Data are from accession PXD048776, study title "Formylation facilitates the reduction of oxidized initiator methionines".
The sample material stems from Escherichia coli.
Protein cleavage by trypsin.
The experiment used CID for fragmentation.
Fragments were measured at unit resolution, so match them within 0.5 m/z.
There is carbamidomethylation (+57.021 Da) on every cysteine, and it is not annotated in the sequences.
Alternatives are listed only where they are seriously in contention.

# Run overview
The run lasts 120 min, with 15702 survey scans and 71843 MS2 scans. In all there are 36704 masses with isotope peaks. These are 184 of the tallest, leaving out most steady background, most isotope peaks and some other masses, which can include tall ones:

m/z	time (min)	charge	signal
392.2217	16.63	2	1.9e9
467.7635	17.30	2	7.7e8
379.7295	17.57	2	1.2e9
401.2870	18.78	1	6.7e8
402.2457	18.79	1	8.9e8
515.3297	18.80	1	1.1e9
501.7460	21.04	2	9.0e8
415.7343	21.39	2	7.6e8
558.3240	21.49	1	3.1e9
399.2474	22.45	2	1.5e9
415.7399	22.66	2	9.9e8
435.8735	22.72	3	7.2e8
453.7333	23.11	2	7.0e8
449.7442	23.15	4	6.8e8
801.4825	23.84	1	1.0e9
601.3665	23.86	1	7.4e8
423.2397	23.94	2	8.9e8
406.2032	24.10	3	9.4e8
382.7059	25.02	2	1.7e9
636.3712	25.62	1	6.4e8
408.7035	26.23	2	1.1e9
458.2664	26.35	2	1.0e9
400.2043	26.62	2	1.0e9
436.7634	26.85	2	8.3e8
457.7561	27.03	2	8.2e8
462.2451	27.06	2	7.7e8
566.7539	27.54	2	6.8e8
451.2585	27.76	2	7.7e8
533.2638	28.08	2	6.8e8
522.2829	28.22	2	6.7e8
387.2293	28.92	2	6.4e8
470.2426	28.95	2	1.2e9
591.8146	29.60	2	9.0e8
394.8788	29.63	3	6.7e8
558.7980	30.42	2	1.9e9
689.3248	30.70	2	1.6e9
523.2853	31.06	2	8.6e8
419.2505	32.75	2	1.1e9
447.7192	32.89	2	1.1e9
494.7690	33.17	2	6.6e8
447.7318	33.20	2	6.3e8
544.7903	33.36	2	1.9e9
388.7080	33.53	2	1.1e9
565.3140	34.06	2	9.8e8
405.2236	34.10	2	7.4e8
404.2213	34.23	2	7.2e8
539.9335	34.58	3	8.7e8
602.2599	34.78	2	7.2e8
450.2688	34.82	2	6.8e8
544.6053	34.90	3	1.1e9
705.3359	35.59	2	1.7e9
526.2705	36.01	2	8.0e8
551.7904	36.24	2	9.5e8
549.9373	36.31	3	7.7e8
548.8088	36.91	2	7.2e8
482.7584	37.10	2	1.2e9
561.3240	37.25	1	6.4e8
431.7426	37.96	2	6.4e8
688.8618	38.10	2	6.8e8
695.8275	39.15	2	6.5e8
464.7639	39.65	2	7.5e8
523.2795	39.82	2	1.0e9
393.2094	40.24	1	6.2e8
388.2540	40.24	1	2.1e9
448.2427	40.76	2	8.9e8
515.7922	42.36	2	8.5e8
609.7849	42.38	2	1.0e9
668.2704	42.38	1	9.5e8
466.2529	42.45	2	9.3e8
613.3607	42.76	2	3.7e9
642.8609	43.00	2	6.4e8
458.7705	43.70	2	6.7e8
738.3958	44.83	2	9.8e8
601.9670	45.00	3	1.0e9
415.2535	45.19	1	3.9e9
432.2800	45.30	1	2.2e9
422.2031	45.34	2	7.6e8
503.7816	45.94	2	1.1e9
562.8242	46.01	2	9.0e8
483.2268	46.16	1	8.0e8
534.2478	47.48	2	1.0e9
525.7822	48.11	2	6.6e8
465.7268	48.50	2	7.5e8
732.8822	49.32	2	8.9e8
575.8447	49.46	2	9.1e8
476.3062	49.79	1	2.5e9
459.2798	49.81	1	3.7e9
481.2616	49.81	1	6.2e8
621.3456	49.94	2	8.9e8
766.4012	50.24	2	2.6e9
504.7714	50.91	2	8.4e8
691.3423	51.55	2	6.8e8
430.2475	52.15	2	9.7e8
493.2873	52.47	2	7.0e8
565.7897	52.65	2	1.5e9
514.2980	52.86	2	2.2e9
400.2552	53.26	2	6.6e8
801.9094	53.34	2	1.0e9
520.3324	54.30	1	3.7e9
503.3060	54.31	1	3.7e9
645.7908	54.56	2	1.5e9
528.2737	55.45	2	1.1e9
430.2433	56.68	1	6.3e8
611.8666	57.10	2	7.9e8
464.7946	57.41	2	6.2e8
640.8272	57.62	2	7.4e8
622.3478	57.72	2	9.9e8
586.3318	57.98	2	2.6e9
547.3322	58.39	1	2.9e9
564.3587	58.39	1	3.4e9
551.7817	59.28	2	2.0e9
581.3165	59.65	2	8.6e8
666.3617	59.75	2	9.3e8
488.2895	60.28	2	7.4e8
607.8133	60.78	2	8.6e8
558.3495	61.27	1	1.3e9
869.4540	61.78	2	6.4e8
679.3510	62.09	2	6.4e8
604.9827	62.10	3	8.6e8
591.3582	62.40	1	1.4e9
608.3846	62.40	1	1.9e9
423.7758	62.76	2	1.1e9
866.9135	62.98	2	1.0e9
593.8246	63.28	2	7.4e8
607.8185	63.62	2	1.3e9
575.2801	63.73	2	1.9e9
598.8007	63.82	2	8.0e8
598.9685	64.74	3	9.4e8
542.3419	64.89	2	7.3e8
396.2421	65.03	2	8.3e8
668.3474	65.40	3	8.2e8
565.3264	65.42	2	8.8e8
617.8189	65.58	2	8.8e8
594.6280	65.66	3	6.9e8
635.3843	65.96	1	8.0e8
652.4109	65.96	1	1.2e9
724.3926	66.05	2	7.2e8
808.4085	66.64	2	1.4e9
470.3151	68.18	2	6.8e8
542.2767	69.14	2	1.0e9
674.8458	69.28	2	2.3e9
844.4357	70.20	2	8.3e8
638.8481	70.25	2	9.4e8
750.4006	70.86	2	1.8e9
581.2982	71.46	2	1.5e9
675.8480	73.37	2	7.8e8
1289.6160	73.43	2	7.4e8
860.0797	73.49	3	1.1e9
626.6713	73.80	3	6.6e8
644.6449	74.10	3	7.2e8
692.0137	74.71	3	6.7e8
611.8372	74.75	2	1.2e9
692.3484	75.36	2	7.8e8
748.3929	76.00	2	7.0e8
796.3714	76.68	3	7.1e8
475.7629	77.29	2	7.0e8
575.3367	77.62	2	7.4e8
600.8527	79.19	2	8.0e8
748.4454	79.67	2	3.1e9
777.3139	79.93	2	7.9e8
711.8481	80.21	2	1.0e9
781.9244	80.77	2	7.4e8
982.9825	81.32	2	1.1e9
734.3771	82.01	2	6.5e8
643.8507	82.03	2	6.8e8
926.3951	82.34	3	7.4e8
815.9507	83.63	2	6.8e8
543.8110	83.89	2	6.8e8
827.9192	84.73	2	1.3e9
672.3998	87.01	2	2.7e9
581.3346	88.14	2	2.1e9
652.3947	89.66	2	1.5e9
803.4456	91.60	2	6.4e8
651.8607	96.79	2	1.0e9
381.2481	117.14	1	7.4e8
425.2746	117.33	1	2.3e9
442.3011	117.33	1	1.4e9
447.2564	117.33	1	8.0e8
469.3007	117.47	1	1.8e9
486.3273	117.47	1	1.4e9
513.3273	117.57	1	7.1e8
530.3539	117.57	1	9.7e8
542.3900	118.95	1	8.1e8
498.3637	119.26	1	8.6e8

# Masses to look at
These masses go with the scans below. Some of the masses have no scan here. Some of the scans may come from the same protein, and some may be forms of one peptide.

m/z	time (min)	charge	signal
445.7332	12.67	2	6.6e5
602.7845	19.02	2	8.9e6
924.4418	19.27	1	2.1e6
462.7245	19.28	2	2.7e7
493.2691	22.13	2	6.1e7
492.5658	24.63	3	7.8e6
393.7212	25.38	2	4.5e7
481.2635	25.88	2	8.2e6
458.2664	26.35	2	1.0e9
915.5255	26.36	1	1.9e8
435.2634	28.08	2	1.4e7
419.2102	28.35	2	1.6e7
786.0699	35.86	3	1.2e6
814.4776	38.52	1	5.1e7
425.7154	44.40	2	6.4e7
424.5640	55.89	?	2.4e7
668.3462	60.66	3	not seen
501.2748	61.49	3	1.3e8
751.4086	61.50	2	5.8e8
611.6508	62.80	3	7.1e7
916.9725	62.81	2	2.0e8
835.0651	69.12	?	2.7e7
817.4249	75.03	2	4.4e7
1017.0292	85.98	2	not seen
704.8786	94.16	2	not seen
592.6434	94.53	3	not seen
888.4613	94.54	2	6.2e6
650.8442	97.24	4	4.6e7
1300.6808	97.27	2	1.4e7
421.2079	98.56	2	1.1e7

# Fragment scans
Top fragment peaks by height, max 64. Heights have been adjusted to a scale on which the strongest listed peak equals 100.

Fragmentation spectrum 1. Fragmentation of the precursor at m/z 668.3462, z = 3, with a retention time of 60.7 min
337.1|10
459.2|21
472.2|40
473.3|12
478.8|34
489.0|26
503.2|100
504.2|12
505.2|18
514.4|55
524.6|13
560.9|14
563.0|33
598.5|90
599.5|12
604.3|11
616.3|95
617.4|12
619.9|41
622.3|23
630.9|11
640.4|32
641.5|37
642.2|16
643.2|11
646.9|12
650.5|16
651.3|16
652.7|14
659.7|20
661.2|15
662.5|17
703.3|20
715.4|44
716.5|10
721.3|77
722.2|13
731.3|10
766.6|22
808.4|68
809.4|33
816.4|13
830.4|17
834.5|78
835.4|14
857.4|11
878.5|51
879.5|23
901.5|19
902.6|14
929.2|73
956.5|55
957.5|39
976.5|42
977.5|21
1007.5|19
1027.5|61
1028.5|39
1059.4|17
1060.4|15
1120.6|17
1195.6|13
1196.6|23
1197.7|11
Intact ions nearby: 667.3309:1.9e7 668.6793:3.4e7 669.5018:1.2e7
Annotated peaks:
* 472.2 = y4
* 640.4 = y6
* 808.4 = y8
* 976.5 = y10
* 661.2 = b7
* 857.4 = b9
* 956.5 = b10
* 478.8 = b10++
* 1027.5 = b11
* 514.4 = b11++
* 563.0 = b12++
* 1195.6 = b13
* 598.5 = b13++
* 646.9 = b14++
* 766.6 = b17++
* 929.2 = b20++
* 622.3 = y6-H2O
* 662.5 = precursor-H2O+++
* 473.3 = y4 isotope
* 809.4 = y8 isotope
* 957.5 = b10 isotope
* 977.5 = y10 isotope
* 1028.5 = b11 isotope
Best match: FGQGEAAPVVAPAPAPAPEVQ 90%

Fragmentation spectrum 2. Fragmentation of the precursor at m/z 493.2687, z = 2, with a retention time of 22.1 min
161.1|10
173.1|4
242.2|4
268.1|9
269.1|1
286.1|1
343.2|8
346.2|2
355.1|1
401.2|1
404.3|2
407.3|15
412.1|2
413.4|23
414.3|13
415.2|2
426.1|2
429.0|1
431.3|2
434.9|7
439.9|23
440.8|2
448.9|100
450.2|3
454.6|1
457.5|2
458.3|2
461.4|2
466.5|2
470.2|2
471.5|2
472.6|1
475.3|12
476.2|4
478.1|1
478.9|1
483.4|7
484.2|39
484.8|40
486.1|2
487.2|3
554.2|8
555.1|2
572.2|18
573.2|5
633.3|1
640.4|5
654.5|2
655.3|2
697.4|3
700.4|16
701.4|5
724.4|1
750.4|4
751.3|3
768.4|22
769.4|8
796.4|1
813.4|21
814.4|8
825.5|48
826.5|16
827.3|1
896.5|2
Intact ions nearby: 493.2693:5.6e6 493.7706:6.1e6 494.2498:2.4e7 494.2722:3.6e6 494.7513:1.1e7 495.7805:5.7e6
Annotated peaks:
* 161.1 = y2
* 346.2 = y4
* 475.3 = y5
* 572.2 = y6
* 700.4 = y7
* 813.4 = y8
* 407.3 = y8++
* 173.1 = b2
* 414.3 = b4
* 640.4 = b6
* 697.4 = b7
* 825.5 = b8
* 413.4 = b8++
* 554.2 = y6-H2O
* 268.1 = b3-H2O
* 439.9 = b9-H2O++
* 483.4 = a5
* 448.9 = b9++ or y9-H2O++
* 484.2 = precursor-H2O++
* 415.2 = b4 isotope
* 476.2 = y5 isotope
* 555.1 = y6-H2O isotope
* 573.2 = y6 isotope
* 701.4 = y7 isotope
* 814.4 = y8 isotope
* 826.5 = b8 isotope
Best match: ATLKPEGQAA 99%

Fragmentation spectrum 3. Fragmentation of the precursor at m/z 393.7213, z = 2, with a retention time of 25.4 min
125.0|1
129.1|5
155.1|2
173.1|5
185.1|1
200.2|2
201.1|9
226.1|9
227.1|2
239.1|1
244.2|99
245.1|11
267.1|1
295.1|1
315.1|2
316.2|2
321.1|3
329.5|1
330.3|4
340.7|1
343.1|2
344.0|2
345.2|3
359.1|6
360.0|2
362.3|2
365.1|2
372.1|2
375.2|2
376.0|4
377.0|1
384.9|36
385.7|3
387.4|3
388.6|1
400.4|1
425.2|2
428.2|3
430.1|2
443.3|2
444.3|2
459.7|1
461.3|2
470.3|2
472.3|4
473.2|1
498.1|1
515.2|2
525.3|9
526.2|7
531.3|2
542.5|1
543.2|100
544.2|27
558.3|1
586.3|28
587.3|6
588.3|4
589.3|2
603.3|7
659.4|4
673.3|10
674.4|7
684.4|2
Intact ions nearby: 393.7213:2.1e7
Annotated peaks:
* 244.2 = y2
* 359.1 = y3
* 472.3 = y4
* 586.3 = y5
* 673.3 = y6
* 201.1 = b2
* 428.2 = b4
* 543.2 = b5
* 129.1 = y1-H2O
* 226.1 = y2-H2O
* 525.3 = b5-H2O
* 173.1 = a2
* 384.9 = precursor-H2O++
* 360.0 = y3 isotope
* 473.2 = y4 isotope
* 544.2 = b5 isotope
* 587.3 = y5 isotope
Best match: LSNLDPK 99%

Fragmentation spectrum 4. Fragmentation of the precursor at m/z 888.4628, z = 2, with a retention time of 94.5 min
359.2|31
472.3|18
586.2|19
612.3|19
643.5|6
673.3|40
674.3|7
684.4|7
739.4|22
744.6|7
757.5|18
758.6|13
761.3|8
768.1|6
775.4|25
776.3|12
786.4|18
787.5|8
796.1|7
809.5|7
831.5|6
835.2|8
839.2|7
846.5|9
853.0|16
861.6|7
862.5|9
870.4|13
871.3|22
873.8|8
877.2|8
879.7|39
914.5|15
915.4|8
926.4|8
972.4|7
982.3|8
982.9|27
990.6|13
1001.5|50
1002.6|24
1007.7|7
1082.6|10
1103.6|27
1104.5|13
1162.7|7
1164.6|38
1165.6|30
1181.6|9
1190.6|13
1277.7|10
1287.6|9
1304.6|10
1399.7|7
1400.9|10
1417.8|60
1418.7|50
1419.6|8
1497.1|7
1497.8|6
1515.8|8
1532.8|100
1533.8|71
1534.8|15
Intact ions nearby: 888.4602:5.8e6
Relative to scan 3, the neutral mass is about 989.48 Da heavier. The peaks in common include that scan's y3, y4, y5 and y6. Moved by the same mass: scan 3's b2 to 1190.6 (b11 here), b4 to 1417.8 (b13 here), b5 to 1532.8 (b14 here).
Annotated peaks:
* 359.2 = y3
* 472.3 = y4
* 586.2 = y5
* 673.3 = y6
* 786.4 = y7
* 914.5 = y8
* 1001.5 = y9
* 1164.6 = y10
* 1277.7 = y11
* 761.3 = y13++
* 853.0 = y15++
* 612.3 = b6
* 775.4 = b7
* 862.5 = b8
* 990.6 = b9
* 1103.6 = b10
* 1190.6 = b11
* 1304.6 = b12
* 1417.8 = b13
* 1532.8 = b14
* 757.5 = b7-H2O
* 972.4 = b9-H2O
* 1287.6 = b12-NH3
* 1399.7 = b13-H2O
* 1515.8 = b14-NH3
* 1162.7 = a11
* 879.7 = precursor-H2O++
* 674.3 = y6 isotope
* 776.3 = b7 isotope
* 787.5 = y7 isotope
* 915.4 = y8 isotope
* 1002.6 = y9 isotope
* 1104.5 = b10 isotope
* 1165.6 = y10 isotope
* 1418.7 = b13 isotope
* 1533.8 = b14 isotope
Best match: AALDQLYSQLSNLDPK 99%

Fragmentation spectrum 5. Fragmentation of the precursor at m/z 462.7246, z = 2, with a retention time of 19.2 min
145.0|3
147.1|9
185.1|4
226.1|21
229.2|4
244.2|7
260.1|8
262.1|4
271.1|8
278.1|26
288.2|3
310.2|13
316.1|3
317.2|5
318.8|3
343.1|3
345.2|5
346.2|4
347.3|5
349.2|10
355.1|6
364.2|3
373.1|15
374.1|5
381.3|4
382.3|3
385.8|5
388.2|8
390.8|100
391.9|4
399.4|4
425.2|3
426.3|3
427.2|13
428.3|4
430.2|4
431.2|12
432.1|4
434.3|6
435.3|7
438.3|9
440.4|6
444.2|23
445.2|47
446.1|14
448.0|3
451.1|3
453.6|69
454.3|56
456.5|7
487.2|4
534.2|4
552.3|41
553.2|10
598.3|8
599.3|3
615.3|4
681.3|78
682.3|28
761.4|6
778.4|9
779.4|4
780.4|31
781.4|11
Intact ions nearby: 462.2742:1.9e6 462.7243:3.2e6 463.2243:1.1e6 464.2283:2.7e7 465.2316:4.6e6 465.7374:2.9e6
Annotated peaks:
* 147.1 = y1
* 310.2 = y2
* 381.3 = y3
* 438.3 = y4
* 552.3 = y5
* 681.3 = y6
* 780.4 = y7
* 390.8 = y7++
* 145.0 = b2
* 244.2 = b3
* 373.1 = b4
* 487.2 = b5
* 615.3 = b7
* 778.4 = b8
* 364.2 = y3-NH3
* 534.2 = y5-H2O
* 226.1 = b3-H2O
* 355.1 = b4-H2O
* 598.3 = b7-NH3
* 761.4 = b8-NH3
* 453.6 = precursor-H2O++
* 374.1 = b4 isotope
* 553.2 = y5 isotope
* 599.3 = b7-NH3 isotope
* 682.3 = y6 isotope
* 779.4 = b8 isotope
* 781.4 = y7 isotope
Best match: GSVENGAYK 99%

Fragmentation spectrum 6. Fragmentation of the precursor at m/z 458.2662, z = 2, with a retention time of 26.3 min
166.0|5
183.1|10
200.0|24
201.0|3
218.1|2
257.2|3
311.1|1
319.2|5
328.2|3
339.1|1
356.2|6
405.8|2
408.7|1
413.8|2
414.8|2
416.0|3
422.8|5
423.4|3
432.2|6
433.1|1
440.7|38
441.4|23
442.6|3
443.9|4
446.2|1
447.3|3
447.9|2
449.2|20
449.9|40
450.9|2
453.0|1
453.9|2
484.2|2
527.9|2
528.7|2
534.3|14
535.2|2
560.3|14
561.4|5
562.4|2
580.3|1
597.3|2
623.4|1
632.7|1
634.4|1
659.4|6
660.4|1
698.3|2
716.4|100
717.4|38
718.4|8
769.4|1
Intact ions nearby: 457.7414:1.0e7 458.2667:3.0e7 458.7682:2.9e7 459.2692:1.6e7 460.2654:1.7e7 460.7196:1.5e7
Annotated peaks:
* 218.1 = y2
* 319.2 = y3
* 432.2 = y4
* 560.3 = y5
* 659.4 = y6
* 716.4 = y7
* 422.8 = y8++
* 200.0 = b2
* 257.2 = b3
* 356.2 = b4
* 597.3 = b6
* 698.3 = b7
* 769.4 = b8
* 183.1 = b2-NH3
* 328.2 = a4
* 449.2 = precursor-H2O++
* 433.1 = y4 isotope
* 561.4 = y5 isotope
* 660.4 = y6 isotope
* 717.4 = y7 isotope
Best match: AQGVQLTAK 99%

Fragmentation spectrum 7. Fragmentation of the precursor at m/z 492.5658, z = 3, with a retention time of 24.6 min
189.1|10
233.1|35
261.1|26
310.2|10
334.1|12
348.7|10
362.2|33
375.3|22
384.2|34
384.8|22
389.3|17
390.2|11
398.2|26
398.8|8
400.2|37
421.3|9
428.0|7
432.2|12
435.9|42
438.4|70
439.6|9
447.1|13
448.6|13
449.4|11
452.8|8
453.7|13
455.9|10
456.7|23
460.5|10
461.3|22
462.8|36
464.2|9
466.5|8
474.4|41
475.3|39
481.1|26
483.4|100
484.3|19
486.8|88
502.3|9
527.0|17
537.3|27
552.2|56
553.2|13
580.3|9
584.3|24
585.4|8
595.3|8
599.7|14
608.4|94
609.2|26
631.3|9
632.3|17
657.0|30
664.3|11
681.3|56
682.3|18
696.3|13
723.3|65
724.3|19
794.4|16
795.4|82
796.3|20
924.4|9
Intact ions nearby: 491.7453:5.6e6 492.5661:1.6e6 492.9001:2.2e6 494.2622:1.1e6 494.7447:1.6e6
Against scan 5, the neutral mass is about 551.24 Da heavier. Shared peaks include scan 5's y2 and y6. Moved by the same mass: that scan's b2 to 696.3 (b6 here), b3 to 795.4 (b7 here).
Annotated peaks:
* 310.2 = y2
* 681.3 = y6
* 527.0 = y10++
* 608.4 = y11++
* 657.0 = y12++
* 261.1 = b2
* 696.3 = b6
* 348.7 = b6++
* 795.4 = b7
* 398.2 = b7++
* 664.3 = y6-NH3
* 389.3 = b7-H2O++
* 233.1 = a2
* 453.7 = b8-H2O++ or y9-H2O++
* 462.8 = y9++ or b8++
* 552.2 = y5 or b4
* 924.4 = y9 or b8
* 486.8 = precursor-H2O+++
* 682.3 = y6 isotope
* 796.3 = b7 isotope
Best match: M(+31.99)PYKGSVENGAYK 90%

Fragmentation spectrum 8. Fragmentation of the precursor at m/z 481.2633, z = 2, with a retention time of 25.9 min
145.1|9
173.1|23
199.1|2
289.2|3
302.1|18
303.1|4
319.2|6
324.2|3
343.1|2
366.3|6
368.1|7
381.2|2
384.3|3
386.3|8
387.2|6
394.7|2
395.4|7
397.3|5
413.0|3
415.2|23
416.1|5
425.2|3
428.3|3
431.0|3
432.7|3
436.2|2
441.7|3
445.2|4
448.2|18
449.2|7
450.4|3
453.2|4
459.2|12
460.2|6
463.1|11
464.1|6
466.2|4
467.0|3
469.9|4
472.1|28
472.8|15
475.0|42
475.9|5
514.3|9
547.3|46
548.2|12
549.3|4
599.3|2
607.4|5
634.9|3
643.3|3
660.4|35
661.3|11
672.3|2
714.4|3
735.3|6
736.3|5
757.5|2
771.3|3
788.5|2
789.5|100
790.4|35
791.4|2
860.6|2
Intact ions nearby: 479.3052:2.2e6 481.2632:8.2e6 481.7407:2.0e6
Annotated peaks:
* 319.2 = y3
* 448.2 = y4
* 547.3 = y5
* 660.4 = y6
* 789.5 = y7
* 173.1 = b2
* 302.1 = b3
* 415.2 = b4
* 514.3 = b5
* 643.3 = b6
* 771.3 = y7-H2O
* 145.1 = a2
* 472.1 = precursor-H2O++
* 416.1 = b4 isotope
* 449.2 = y4 isotope
* 548.2 = y5 isotope
* 661.3 = y6 isotope
* 790.4 = y7 isotope
Best match: TAEIVETAK 99%

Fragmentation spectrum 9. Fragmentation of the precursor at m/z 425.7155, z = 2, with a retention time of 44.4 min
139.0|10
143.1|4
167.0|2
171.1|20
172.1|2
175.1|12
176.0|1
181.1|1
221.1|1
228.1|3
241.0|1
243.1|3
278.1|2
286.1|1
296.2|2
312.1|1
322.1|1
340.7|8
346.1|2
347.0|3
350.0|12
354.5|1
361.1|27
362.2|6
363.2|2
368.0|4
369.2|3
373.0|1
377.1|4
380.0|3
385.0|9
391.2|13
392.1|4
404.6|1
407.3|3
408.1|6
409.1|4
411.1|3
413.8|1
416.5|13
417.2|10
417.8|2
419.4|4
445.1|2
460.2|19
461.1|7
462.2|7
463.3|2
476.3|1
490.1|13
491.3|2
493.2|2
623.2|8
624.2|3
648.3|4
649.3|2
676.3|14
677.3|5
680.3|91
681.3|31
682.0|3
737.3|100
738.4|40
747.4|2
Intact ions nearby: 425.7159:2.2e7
Annotated peaks:
* 175.1 = y1
* 361.1 = y2
* 460.2 = y3
* 623.2 = y4
* 680.3 = y5
* 340.7 = y5++
* 737.3 = y6
* 171.1 = b2
* 228.1 = b3
* 391.2 = b4
* 490.1 = b5
* 676.3 = b6
* 143.1 = a2
* 462.2 = a5
* 648.3 = a6
* 416.5 = precursor-H2O++
* 362.2 = y2 isotope
* 392.1 = b4 isotope
* 461.1 = y3 isotope
* 491.3 = b5 isotope
* 624.2 = y4 isotope
* 677.3 = b6 isotope
* 681.3 = y5 isotope
* 738.4 = y6 isotope
Best match: LGGM(+31.99)VWR 90%

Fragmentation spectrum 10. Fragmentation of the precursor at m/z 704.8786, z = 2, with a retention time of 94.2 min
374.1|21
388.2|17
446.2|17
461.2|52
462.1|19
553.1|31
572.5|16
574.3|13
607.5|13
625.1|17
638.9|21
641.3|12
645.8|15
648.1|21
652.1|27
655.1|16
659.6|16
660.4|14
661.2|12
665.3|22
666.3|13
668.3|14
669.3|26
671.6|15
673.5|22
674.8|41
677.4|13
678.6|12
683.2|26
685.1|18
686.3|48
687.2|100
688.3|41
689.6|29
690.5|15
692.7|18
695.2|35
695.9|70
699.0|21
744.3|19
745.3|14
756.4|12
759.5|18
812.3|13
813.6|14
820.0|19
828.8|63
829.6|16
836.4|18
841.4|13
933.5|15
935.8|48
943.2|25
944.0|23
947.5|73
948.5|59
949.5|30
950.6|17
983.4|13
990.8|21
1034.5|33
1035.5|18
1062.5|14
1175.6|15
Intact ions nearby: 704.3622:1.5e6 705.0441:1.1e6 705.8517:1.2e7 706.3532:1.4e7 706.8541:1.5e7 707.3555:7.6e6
Annotated peaks: -
Best match: unidentified

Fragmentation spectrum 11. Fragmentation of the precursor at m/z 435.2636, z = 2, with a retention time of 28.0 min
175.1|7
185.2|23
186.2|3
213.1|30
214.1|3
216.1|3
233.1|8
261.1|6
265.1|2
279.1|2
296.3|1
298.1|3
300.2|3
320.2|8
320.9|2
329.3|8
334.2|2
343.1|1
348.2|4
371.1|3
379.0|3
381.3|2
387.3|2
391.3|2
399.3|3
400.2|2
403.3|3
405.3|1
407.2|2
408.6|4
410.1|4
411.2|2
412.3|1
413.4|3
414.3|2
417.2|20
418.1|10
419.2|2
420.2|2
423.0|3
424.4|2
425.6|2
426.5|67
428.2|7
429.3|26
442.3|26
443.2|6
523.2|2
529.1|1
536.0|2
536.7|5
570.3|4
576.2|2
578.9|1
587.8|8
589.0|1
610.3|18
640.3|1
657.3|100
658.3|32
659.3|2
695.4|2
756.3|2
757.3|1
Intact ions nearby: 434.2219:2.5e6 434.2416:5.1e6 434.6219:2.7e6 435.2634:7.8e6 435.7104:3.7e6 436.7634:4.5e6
Annotated peaks:
* 175.1 = y1
* 442.3 = y4
* 570.3 = y5
* 657.3 = y6
* 329.3 = y6++
* 213.1 = b2
* 300.2 = b3
* 428.2 = b4
* 320.2 = y6-H2O++
* 410.1 = b4-H2O
* 185.2 = a2
* 426.5 = precursor-H2O++
* 443.2 = y4 isotope
* 658.3 = y6 isotope
Best match: LVSQPGIR 98%

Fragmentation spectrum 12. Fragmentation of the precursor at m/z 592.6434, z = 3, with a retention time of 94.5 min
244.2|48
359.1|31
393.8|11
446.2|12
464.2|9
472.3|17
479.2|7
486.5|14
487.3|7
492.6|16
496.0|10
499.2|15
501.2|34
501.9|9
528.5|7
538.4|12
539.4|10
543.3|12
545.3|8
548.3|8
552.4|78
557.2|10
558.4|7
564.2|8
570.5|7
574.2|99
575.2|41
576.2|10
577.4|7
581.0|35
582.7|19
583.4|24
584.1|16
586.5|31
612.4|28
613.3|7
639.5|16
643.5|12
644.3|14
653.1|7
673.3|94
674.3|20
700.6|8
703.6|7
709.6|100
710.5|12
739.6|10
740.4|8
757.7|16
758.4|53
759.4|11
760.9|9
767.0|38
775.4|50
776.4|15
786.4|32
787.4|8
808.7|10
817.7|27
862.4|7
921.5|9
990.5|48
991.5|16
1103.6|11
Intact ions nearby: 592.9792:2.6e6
Same neutral mass as scan 4, in a different charge state and at about the same time. The peaks in common include that scan's b8, b9, b10, y3, y4, y6, y7 and y13++.
Annotated peaks:
* 244.2 = y2
* 359.1 = y3
* 472.3 = y4
* 673.3 = y6
* 786.4 = y7
* 393.8 = y7++
* 501.2 = y9++
* 582.7 = y10++
* 639.5 = y11++
* 703.6 = y12++
* 760.9 = y13++
* 817.7 = y14++
* 499.2 = b5
* 612.4 = b6
* 775.4 = b7
* 862.4 = b8
* 990.5 = b9
* 496.0 = b9++
* 1103.6 = b10
* 552.4 = b10++
* 653.1 = b12++
* 709.6 = b13++
* 767.0 = b14++
* 543.3 = b10-H2O++
* 700.6 = b13-H2O++
* 613.3 = b6 isotope
* 674.3 = y6 isotope
* 776.4 = b7 isotope
* 787.4 = y7 isotope
* 991.5 = b9 isotope
Best match: AALDQLYSQLSNLDPK 99%

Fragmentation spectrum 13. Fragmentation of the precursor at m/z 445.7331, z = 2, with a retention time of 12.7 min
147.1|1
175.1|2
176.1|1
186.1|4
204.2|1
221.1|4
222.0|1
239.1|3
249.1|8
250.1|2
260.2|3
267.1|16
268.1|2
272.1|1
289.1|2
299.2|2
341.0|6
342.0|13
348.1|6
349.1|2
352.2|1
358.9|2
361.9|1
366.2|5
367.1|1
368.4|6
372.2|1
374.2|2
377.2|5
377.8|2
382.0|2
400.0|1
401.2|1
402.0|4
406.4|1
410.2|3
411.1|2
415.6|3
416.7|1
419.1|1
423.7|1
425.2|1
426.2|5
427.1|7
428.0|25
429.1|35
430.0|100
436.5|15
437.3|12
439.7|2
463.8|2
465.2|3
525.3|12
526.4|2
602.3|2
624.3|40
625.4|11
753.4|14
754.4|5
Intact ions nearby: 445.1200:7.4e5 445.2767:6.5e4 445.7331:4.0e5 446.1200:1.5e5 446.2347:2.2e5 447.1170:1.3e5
Annotated peaks:
* 289.1 = y2
* 426.2 = y3
* 525.3 = y4
* 624.3 = y5
* 753.4 = y6
* 377.2 = y6++
* 267.1 = b2
* 366.2 = b3
* 465.2 = b4
* 249.1 = b2-H2O
* 348.1 = b3-H2O
* 239.1 = a2
* 436.5 = precursor-H2O++
* 367.1 = b3 isotope
* 526.4 = y4 isotope
* 625.4 = y5 isotope
* 754.4 = y6 isotope
Best match: HEVVHNR 99%

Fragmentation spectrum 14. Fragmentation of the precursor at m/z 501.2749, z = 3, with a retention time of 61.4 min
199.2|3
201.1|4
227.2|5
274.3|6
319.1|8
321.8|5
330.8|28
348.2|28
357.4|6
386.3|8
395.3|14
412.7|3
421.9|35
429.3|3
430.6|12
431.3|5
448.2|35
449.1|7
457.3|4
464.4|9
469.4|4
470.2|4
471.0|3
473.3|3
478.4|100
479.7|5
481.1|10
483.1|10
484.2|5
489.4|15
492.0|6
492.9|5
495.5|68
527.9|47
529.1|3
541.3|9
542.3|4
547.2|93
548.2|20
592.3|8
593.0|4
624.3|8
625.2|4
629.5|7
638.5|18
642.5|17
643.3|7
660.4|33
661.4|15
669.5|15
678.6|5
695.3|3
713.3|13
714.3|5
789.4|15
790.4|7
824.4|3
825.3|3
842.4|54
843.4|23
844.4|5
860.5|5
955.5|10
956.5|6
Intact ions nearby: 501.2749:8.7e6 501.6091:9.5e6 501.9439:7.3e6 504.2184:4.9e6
Relative to scan 8, the neutral mass is about 540.29 Da heavier. Shared peaks include scan 8's y3, y4, y5, y6 and y7. Shifted by that mass: scan 8's b2 to 713.3 (b7 here), b3 to 842.4 (b8 here), b4 to 955.5 (b9 here).
Annotated peaks:
* 319.1 = y3
* 448.2 = y4
* 547.2 = y5
* 660.4 = y6
* 330.8 = y6++
* 789.4 = y7
* 395.3 = y7++
* 860.5 = y8
* 430.6 = y8++
* 481.1 = y9++
* 638.5 = y12++
* 227.2 = b2
* 470.2 = b4
* 541.3 = b5
* 713.3 = b7
* 842.4 = b8
* 421.9 = b8++
* 955.5 = b9
* 478.4 = b9++
* 527.9 = b10++
* 592.3 = b11++
* 201.1 = y2-NH3
* 624.3 = b6-H2O
* 348.2 = b7-H2O++
* 824.4 = b8-H2O
* 669.5 = b13-H2O++
* 199.2 = a2
* 642.5 = b6 or y6-H2O
* 495.5 = precursor-H2O+++
* 449.1 = y4 isotope
* 542.3 = b5 isotope
* 548.2 = y5 isotope
* 661.4 = y6 isotope
* 714.3 = b7 isotope
* 790.4 = y7 isotope
* 843.4 = b8 isotope
* 956.5 = b9 isotope
Best match: LIDQATAEIVETAK 99%

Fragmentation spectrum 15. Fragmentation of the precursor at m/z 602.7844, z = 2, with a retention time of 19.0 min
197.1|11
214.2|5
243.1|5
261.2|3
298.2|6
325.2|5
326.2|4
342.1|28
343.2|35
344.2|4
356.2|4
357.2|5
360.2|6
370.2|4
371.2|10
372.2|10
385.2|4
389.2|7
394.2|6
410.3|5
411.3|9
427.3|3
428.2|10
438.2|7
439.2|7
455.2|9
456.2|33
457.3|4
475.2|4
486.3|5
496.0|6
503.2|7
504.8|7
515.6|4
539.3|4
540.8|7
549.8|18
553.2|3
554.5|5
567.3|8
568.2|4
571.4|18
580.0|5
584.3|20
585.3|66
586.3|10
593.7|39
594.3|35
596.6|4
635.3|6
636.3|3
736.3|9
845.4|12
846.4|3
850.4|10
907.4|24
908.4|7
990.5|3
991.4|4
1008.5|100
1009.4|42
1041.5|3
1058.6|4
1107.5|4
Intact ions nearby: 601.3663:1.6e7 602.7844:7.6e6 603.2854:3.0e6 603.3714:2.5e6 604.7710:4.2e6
Annotated peaks:
* 360.2 = y3
* 475.2 = y4
* 635.3 = y5
* 736.3 = y6
* 850.4 = y7
* 907.4 = y8
* 1008.5 = y9
* 504.8 = y9++
* 1107.5 = y10
* 554.5 = y10++
* 197.1 = b2
* 298.2 = b3
* 845.4 = b8
* 1058.6 = b10
* 342.1 = y3-H2O
* 990.5 = y9-H2O
* 991.4 = y9-NH3
* 553.2 = b6-NH3
* 1041.5 = b10-NH3
* 593.7 = precursor-H2O++
* 636.3 = y5 isotope
* 846.4 = b8 isotope
* 908.4 = y8 isotope
* 1009.4 = y9 isotope
Best match: PVTGNTCDNVK 99%

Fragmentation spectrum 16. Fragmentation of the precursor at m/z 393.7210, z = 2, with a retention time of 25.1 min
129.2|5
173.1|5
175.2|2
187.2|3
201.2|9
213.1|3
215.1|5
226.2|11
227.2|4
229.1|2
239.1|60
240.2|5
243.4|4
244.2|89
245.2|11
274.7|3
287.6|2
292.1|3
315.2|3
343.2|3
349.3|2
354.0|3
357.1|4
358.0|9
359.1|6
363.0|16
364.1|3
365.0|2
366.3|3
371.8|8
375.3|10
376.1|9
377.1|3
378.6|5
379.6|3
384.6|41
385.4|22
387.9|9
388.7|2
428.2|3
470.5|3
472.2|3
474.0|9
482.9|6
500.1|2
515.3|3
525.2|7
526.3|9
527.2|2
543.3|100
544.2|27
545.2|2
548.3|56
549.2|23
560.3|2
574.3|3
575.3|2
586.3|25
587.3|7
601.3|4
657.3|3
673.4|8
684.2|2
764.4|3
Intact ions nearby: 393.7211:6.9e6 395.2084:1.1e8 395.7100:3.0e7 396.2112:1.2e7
The same precursor as scan 3 and at about the same time. Shared peaks include scan 3's b2, b4, b5, y2, y4, y5 and y6.
Annotated peaks:
* 244.2 = y2
* 472.2 = y4
* 586.3 = y5
* 673.4 = y6
* 201.2 = b2
* 315.2 = b3
* 428.2 = b4
* 543.3 = b5
* 226.2 = y2-H2O
* 525.2 = b5-H2O
* 526.3 = b5-NH3
* 173.1 = a2
* 515.3 = a5
* 384.6 = precursor-H2O++
* 527.2 = b5-NH3 isotope
* 544.2 = b5 isotope
* 587.3 = y5 isotope
Best match: LSNLDPK 98%

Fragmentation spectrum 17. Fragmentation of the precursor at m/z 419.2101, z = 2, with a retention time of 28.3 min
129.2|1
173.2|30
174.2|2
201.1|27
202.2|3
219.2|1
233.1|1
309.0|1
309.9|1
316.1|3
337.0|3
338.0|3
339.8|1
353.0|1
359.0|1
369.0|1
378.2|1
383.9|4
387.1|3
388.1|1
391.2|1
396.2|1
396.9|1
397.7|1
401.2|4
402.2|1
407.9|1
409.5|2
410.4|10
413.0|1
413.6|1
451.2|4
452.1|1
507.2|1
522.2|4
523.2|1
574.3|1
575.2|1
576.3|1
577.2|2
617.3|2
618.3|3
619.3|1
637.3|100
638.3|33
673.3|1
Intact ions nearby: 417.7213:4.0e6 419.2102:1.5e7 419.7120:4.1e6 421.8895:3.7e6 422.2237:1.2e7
Annotated peaks:
* 451.2 = y3
* 522.2 = y4
* 637.3 = y5
* 201.1 = b2
* 316.1 = b3
* 387.1 = b4
* 173.2 = a2
* 410.4 = precursor-H2O++
* 452.1 = y3 isotope
* 523.2 = y4 isotope
* 638.3 = y5 isotope
Best match: TVDALM(+31.99)R 90%

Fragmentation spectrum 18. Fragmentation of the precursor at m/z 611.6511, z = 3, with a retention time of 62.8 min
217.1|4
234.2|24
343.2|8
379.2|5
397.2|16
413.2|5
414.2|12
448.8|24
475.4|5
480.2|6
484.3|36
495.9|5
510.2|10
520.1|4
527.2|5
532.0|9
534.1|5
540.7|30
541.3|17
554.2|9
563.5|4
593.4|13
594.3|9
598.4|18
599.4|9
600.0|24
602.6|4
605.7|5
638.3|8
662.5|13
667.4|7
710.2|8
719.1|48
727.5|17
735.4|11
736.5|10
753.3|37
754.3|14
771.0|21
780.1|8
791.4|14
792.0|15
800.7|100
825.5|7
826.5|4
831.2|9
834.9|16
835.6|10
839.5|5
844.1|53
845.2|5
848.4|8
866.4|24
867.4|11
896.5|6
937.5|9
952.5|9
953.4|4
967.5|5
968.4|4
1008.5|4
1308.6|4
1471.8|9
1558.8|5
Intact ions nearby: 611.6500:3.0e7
Relative to scan 2, this peptide measures about 847.41 Da heavier. Recurring here: scan 2's b4, b8 and b8++. Moved by the same mass, divided by the ion's charge: scan 2's y2 to 1008.5 (y9 here), y8++ to 831.2 (y15++ here).
Annotated peaks:
* 234.2 = y2
* 397.2 = y3
* 510.2 = y4
* 638.3 = y5
* 753.3 = y6
* 866.4 = y7
* 937.5 = y8
* 1008.5 = y9
* 831.2 = y15++
* 414.2 = b4
* 825.5 = b8
* 413.2 = b8++
* 896.5 = b9
* 448.8 = b9++
* 967.5 = b10
* 484.3 = b10++
* 540.7 = b11++
* 598.4 = b12++
* 662.5 = b13++
* 719.1 = b14++
* 800.7 = b15++
* 844.1 = b16++
* 217.1 = y2-NH3
* 379.2 = y3-H2O
* 735.4 = y6-H2O
* 848.4 = y7-H2O
* 475.4 = b10-H2O++
* 532.0 = b11-H2O++
* 791.4 = b15-H2O++
* 834.9 = b16-H2O++
* 605.7 = precursor-H2O+++
* 754.3 = y6 isotope
* 826.5 = b8 isotope
* 867.4 = y7 isotope
Best match: ATLKPEGQAALDQLYSQ 99%

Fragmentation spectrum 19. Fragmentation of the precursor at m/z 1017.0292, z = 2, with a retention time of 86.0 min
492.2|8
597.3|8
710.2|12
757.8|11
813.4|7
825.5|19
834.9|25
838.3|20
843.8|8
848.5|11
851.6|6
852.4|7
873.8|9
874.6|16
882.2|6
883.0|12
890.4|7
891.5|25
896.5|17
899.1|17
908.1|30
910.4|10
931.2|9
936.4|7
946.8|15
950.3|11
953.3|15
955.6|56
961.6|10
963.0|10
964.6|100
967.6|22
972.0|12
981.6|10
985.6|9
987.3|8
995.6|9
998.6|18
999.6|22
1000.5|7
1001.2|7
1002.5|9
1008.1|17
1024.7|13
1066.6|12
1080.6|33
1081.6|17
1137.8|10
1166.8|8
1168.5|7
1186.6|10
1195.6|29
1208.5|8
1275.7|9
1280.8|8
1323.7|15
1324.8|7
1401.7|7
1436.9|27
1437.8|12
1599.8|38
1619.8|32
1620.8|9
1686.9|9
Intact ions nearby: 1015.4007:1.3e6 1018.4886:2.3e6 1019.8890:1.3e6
Relative to scan 18, the neutral mass is about 200.11 Da heavier. The peaks in common include scan 18's b8, b9 and b10. Moved by the same mass: that scan's y3 to 597.3 (y5 here), y4 to 710.2 (y6 here), y5 to 838.3 (y7 here), y7 to 1066.6 (y9 here), y9 to 1208.5 (y11 here).
Annotated peaks:
* 597.3 = y5
* 710.2 = y6
* 838.3 = y7
* 1066.6 = y9
* 1208.5 = y11
* 1619.8 = y15
* 874.6 = y16++
* 931.2 = y17++
* 981.6 = y18++
* 825.5 = b8
* 896.5 = b9
* 967.6 = b10
* 1080.6 = b11
* 1195.6 = b12
* 1323.7 = b13
* 1436.9 = b14
* 1599.8 = b15
* 1686.9 = b16
* 908.1 = b17++
* 964.6 = b18++
* 936.4 = y8-NH3
* 955.6 = b18-H2O++
* 1008.1 = precursor-H2O++
* 1081.6 = b11 isotope
* 1324.8 = b13 isotope
* 1437.8 = b14 isotope
* 1620.8 = y15 isotope
Best match: ATLKPEGQAALDQLYSQLS 99%

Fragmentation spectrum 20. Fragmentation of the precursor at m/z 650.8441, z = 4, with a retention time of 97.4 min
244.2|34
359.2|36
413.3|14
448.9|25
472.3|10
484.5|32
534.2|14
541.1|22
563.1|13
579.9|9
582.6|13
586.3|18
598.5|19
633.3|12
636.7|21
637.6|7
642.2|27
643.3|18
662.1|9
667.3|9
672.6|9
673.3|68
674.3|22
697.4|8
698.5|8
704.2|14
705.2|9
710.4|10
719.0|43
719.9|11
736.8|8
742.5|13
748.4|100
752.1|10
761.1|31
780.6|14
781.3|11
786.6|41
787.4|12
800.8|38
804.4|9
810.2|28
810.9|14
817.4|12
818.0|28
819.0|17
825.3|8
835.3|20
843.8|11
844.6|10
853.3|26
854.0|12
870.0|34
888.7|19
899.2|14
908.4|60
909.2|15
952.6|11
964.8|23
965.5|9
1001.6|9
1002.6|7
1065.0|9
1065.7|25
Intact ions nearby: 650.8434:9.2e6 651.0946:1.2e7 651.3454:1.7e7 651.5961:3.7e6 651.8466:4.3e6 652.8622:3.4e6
Compared with scan 19, the neutral mass is about 567.30 Da heavier. Shared peaks include scan 19's b8, b17++ and b18++.
Annotated peaks:
* 244.2 = y2
* 359.2 = y3
* 472.3 = y4
* 586.3 = y5
* 673.3 = y6
* 786.6 = y7
* 1001.6 = y9
* 761.1 = y13++
* 817.4 = y14++
* 853.3 = y15++
* 888.7 = y16++
* 952.6 = y17++
* 697.4 = b7
* 825.3 = b8
* 413.3 = b8++
* 448.9 = b9++
* 484.5 = b10++
* 541.1 = b11++
* 598.5 = b12++
* 719.0 = b14++
* 800.8 = b15++
* 908.4 = b17++
* 964.8 = b18++
* 1065.0 = b20++
* 674.3 = y6 isotope
* 787.4 = y7 isotope
* 1002.6 = y9 isotope
Best match: ATLKPEGQAALDQLYSQLSNLDPK 99%

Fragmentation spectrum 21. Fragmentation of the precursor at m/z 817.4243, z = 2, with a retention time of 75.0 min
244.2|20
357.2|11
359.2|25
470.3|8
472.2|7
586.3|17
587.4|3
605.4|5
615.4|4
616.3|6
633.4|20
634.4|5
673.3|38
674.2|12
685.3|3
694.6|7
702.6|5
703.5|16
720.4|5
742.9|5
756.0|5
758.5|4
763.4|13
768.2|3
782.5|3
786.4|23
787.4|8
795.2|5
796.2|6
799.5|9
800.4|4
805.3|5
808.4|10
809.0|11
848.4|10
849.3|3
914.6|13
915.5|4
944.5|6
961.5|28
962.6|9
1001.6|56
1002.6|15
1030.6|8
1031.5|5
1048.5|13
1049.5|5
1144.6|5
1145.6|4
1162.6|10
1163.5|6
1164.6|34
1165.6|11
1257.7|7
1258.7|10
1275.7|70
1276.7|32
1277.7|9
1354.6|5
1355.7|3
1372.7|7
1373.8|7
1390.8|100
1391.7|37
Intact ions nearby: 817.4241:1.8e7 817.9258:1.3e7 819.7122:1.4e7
Compared with scan 12, the neutral mass is about 142.07 Da lighter. The peaks in common include scan 12's y2, y3, y4, y6, y7 and y12++. Moved by the same mass: that scan's b5 to 357.2 (b3 here), b6 to 470.3 (b4 here), b7 to 633.4 (b5 here), b8 to 720.4 (b6 here), b9 to 848.4 (b7 here).
Annotated peaks:
* 244.2 = y2
* 359.2 = y3
* 472.2 = y4
* 586.3 = y5
* 673.3 = y6
* 786.4 = y7
* 914.6 = y8
* 1001.6 = y9
* 1164.6 = y10
* 1277.7 = y11
* 703.5 = y12++
* 357.2 = b3
* 470.3 = b4
* 633.4 = b5
* 720.4 = b6
* 848.4 = b7
* 961.5 = b8
* 1048.5 = b9
* 1162.6 = b10
* 1275.7 = b11
* 1390.8 = b12
* 615.4 = b5-H2O
* 616.3 = b5-NH3
* 944.5 = b8-NH3
* 1030.6 = b9-H2O
* 1144.6 = b10-H2O
* 1257.7 = b11-H2O
* 1258.7 = b11-NH3
* 1372.7 = b12-H2O
* 1373.8 = b12-NH3
* 605.4 = a5
* 808.4 = precursor-H2O++
* 587.4 = y5 isotope
* 634.4 = b5 isotope
* 674.2 = y6 isotope
* 787.4 = y7 isotope
* 849.3 = b7 isotope
* 915.5 = y8 isotope
* 962.6 = b8 isotope
* 1002.6 = y9 isotope
* 1049.5 = b9 isotope
* 1163.5 = b10 isotope
* 1165.6 = y10 isotope
* 1276.7 = b11 isotope
* 1391.7 = b12 isotope
Best match: LDQLYSQLSNLDPK 99%

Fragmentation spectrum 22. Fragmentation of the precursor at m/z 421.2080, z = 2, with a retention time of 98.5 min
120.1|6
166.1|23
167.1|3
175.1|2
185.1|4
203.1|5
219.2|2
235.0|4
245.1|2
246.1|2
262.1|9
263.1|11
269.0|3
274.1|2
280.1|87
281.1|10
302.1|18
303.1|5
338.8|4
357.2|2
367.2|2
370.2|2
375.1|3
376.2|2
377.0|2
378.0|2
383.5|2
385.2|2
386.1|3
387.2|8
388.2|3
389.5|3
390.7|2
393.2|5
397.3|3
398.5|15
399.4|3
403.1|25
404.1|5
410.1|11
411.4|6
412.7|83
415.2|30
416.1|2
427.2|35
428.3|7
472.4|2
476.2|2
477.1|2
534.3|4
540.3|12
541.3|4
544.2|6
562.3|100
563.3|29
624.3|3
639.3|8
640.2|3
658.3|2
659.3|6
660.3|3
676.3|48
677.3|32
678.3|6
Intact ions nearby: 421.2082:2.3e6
Annotated peaks:
* 166.1 = y1
* 280.1 = y2
* 427.2 = y3
* 540.3 = y4
* 639.3 = y5
* 203.1 = b2
* 302.1 = b3
* 415.2 = b4
* 562.3 = b5
* 676.3 = b6
* 262.1 = y2-H2O
* 263.1 = y2-NH3
* 410.1 = y3-NH3
* 185.1 = b2-H2O
* 397.3 = b4-H2O
* 544.2 = b5-H2O
* 658.3 = b6-H2O
* 659.3 = b6-NH3
* 534.3 = a5
* 120.1 = immonium F
* 416.1 = b4 isotope
* 428.3 = y3 isotope
* 541.3 = y4 isotope
* 563.3 = b5 isotope
* 640.2 = y5 isotope
* 660.3 = b6-NH3 isotope
Best match: SDVLFNF 99%

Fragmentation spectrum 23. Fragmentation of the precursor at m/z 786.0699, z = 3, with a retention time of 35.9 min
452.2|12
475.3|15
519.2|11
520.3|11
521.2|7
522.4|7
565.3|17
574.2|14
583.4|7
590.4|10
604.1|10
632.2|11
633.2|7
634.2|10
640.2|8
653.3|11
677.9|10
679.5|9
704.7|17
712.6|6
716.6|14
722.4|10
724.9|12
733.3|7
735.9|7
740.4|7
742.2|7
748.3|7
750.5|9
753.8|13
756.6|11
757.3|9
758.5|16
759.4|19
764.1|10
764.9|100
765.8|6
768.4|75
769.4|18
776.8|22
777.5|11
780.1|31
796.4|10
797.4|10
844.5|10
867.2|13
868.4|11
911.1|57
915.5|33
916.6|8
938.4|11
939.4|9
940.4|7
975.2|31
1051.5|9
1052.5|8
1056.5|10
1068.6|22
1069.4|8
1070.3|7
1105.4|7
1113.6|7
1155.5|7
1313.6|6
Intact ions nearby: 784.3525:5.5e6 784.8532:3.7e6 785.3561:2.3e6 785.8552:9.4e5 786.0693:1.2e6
Annotated peaks:
* 716.6 = y7
* 844.5 = y8
* 915.5 = y9
* 604.1 = y11++
* 724.9 = y14++
* 911.1 = y18++
* 975.2 = y19++
* 1056.5 = y20++
* 1313.6 = b12
* 757.3 = b14++
* 519.2 = b4-NH3
* 565.3 = a5
* 1051.5 = a10
* 780.1 = precursor-H2O+++
* 916.6 = y9 isotope
Best match: M(+15.99)PYKGSVENGAYKAQGVQLTAK 99%

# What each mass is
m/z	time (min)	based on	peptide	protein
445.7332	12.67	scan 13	HEVVHNR	ispH
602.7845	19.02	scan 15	PVTGNTCDNVK	ompA
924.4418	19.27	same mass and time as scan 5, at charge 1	GSVENGAYK	ompA
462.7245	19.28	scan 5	GSVENGAYK	ompA
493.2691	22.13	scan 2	ATLKPEGQAA	ompA
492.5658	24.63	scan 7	M(+31.99)PYKGSVENGAYK	ompA
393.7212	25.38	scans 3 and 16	LSNLDPK	ompA
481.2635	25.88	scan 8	TAEIVETAK	rpsJ
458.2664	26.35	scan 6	AQGVQLTAK	ompA
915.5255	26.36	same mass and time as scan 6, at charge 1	AQGVQLTAK	ompA
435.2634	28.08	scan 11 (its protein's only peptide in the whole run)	LVSQPGIR	cysZ (rests on one peptide)
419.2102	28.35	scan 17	TVDALM(+31.99)R	rpsJ
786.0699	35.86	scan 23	M(+15.99)PYKGSVENGAYKAQGVQLTAK	ompA
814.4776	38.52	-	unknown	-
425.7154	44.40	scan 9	LGGM(+31.99)VWR	ompA
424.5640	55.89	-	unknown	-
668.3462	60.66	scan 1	FGQGEAAPVVAPAPAPAPEVQ	ompA
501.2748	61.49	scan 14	LIDQATAEIVETAK	rpsJ
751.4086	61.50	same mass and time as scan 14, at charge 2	LIDQATAEIVETAK	rpsJ
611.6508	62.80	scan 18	ATLKPEGQAALDQLYSQ	ompA
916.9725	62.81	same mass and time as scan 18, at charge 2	ATLKPEGQAALDQLYSQ	ompA
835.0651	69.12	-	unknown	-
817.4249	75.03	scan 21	LDQLYSQLSNLDPK	ompA
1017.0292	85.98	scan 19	ATLKPEGQAALDQLYSQLS	ompA
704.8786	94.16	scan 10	unknown	-
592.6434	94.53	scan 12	AALDQLYSQLSNLDPK	ompA
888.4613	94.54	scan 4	AALDQLYSQLSNLDPK	ompA
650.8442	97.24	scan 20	ATLKPEGQAALDQLYSQLSNLDPK	ompA
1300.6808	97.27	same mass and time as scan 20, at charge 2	ATLKPEGQAALDQLYSQLSNLDPK	ompA
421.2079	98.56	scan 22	SDVLFNF	ompA

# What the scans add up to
- Scans 1, 2, 3, 4, 5, 6, 7, 9, 12, 15, 16, 18, 19, 20, 21, 22 and 23: 15 peptides of Outer membrane protein A (ompA, P0A911). These scans cover residues 82-103, 118-124, 191-211, 219-225, 228-251 and 305-315 of its 346 residues.
- Scans 8, 14 and 17: 3 peptides of Small ribosomal subunit protein uS10 (rpsJ, P0A7R7). These scans cover residues 17-30 and 83-89 of its 103 residues.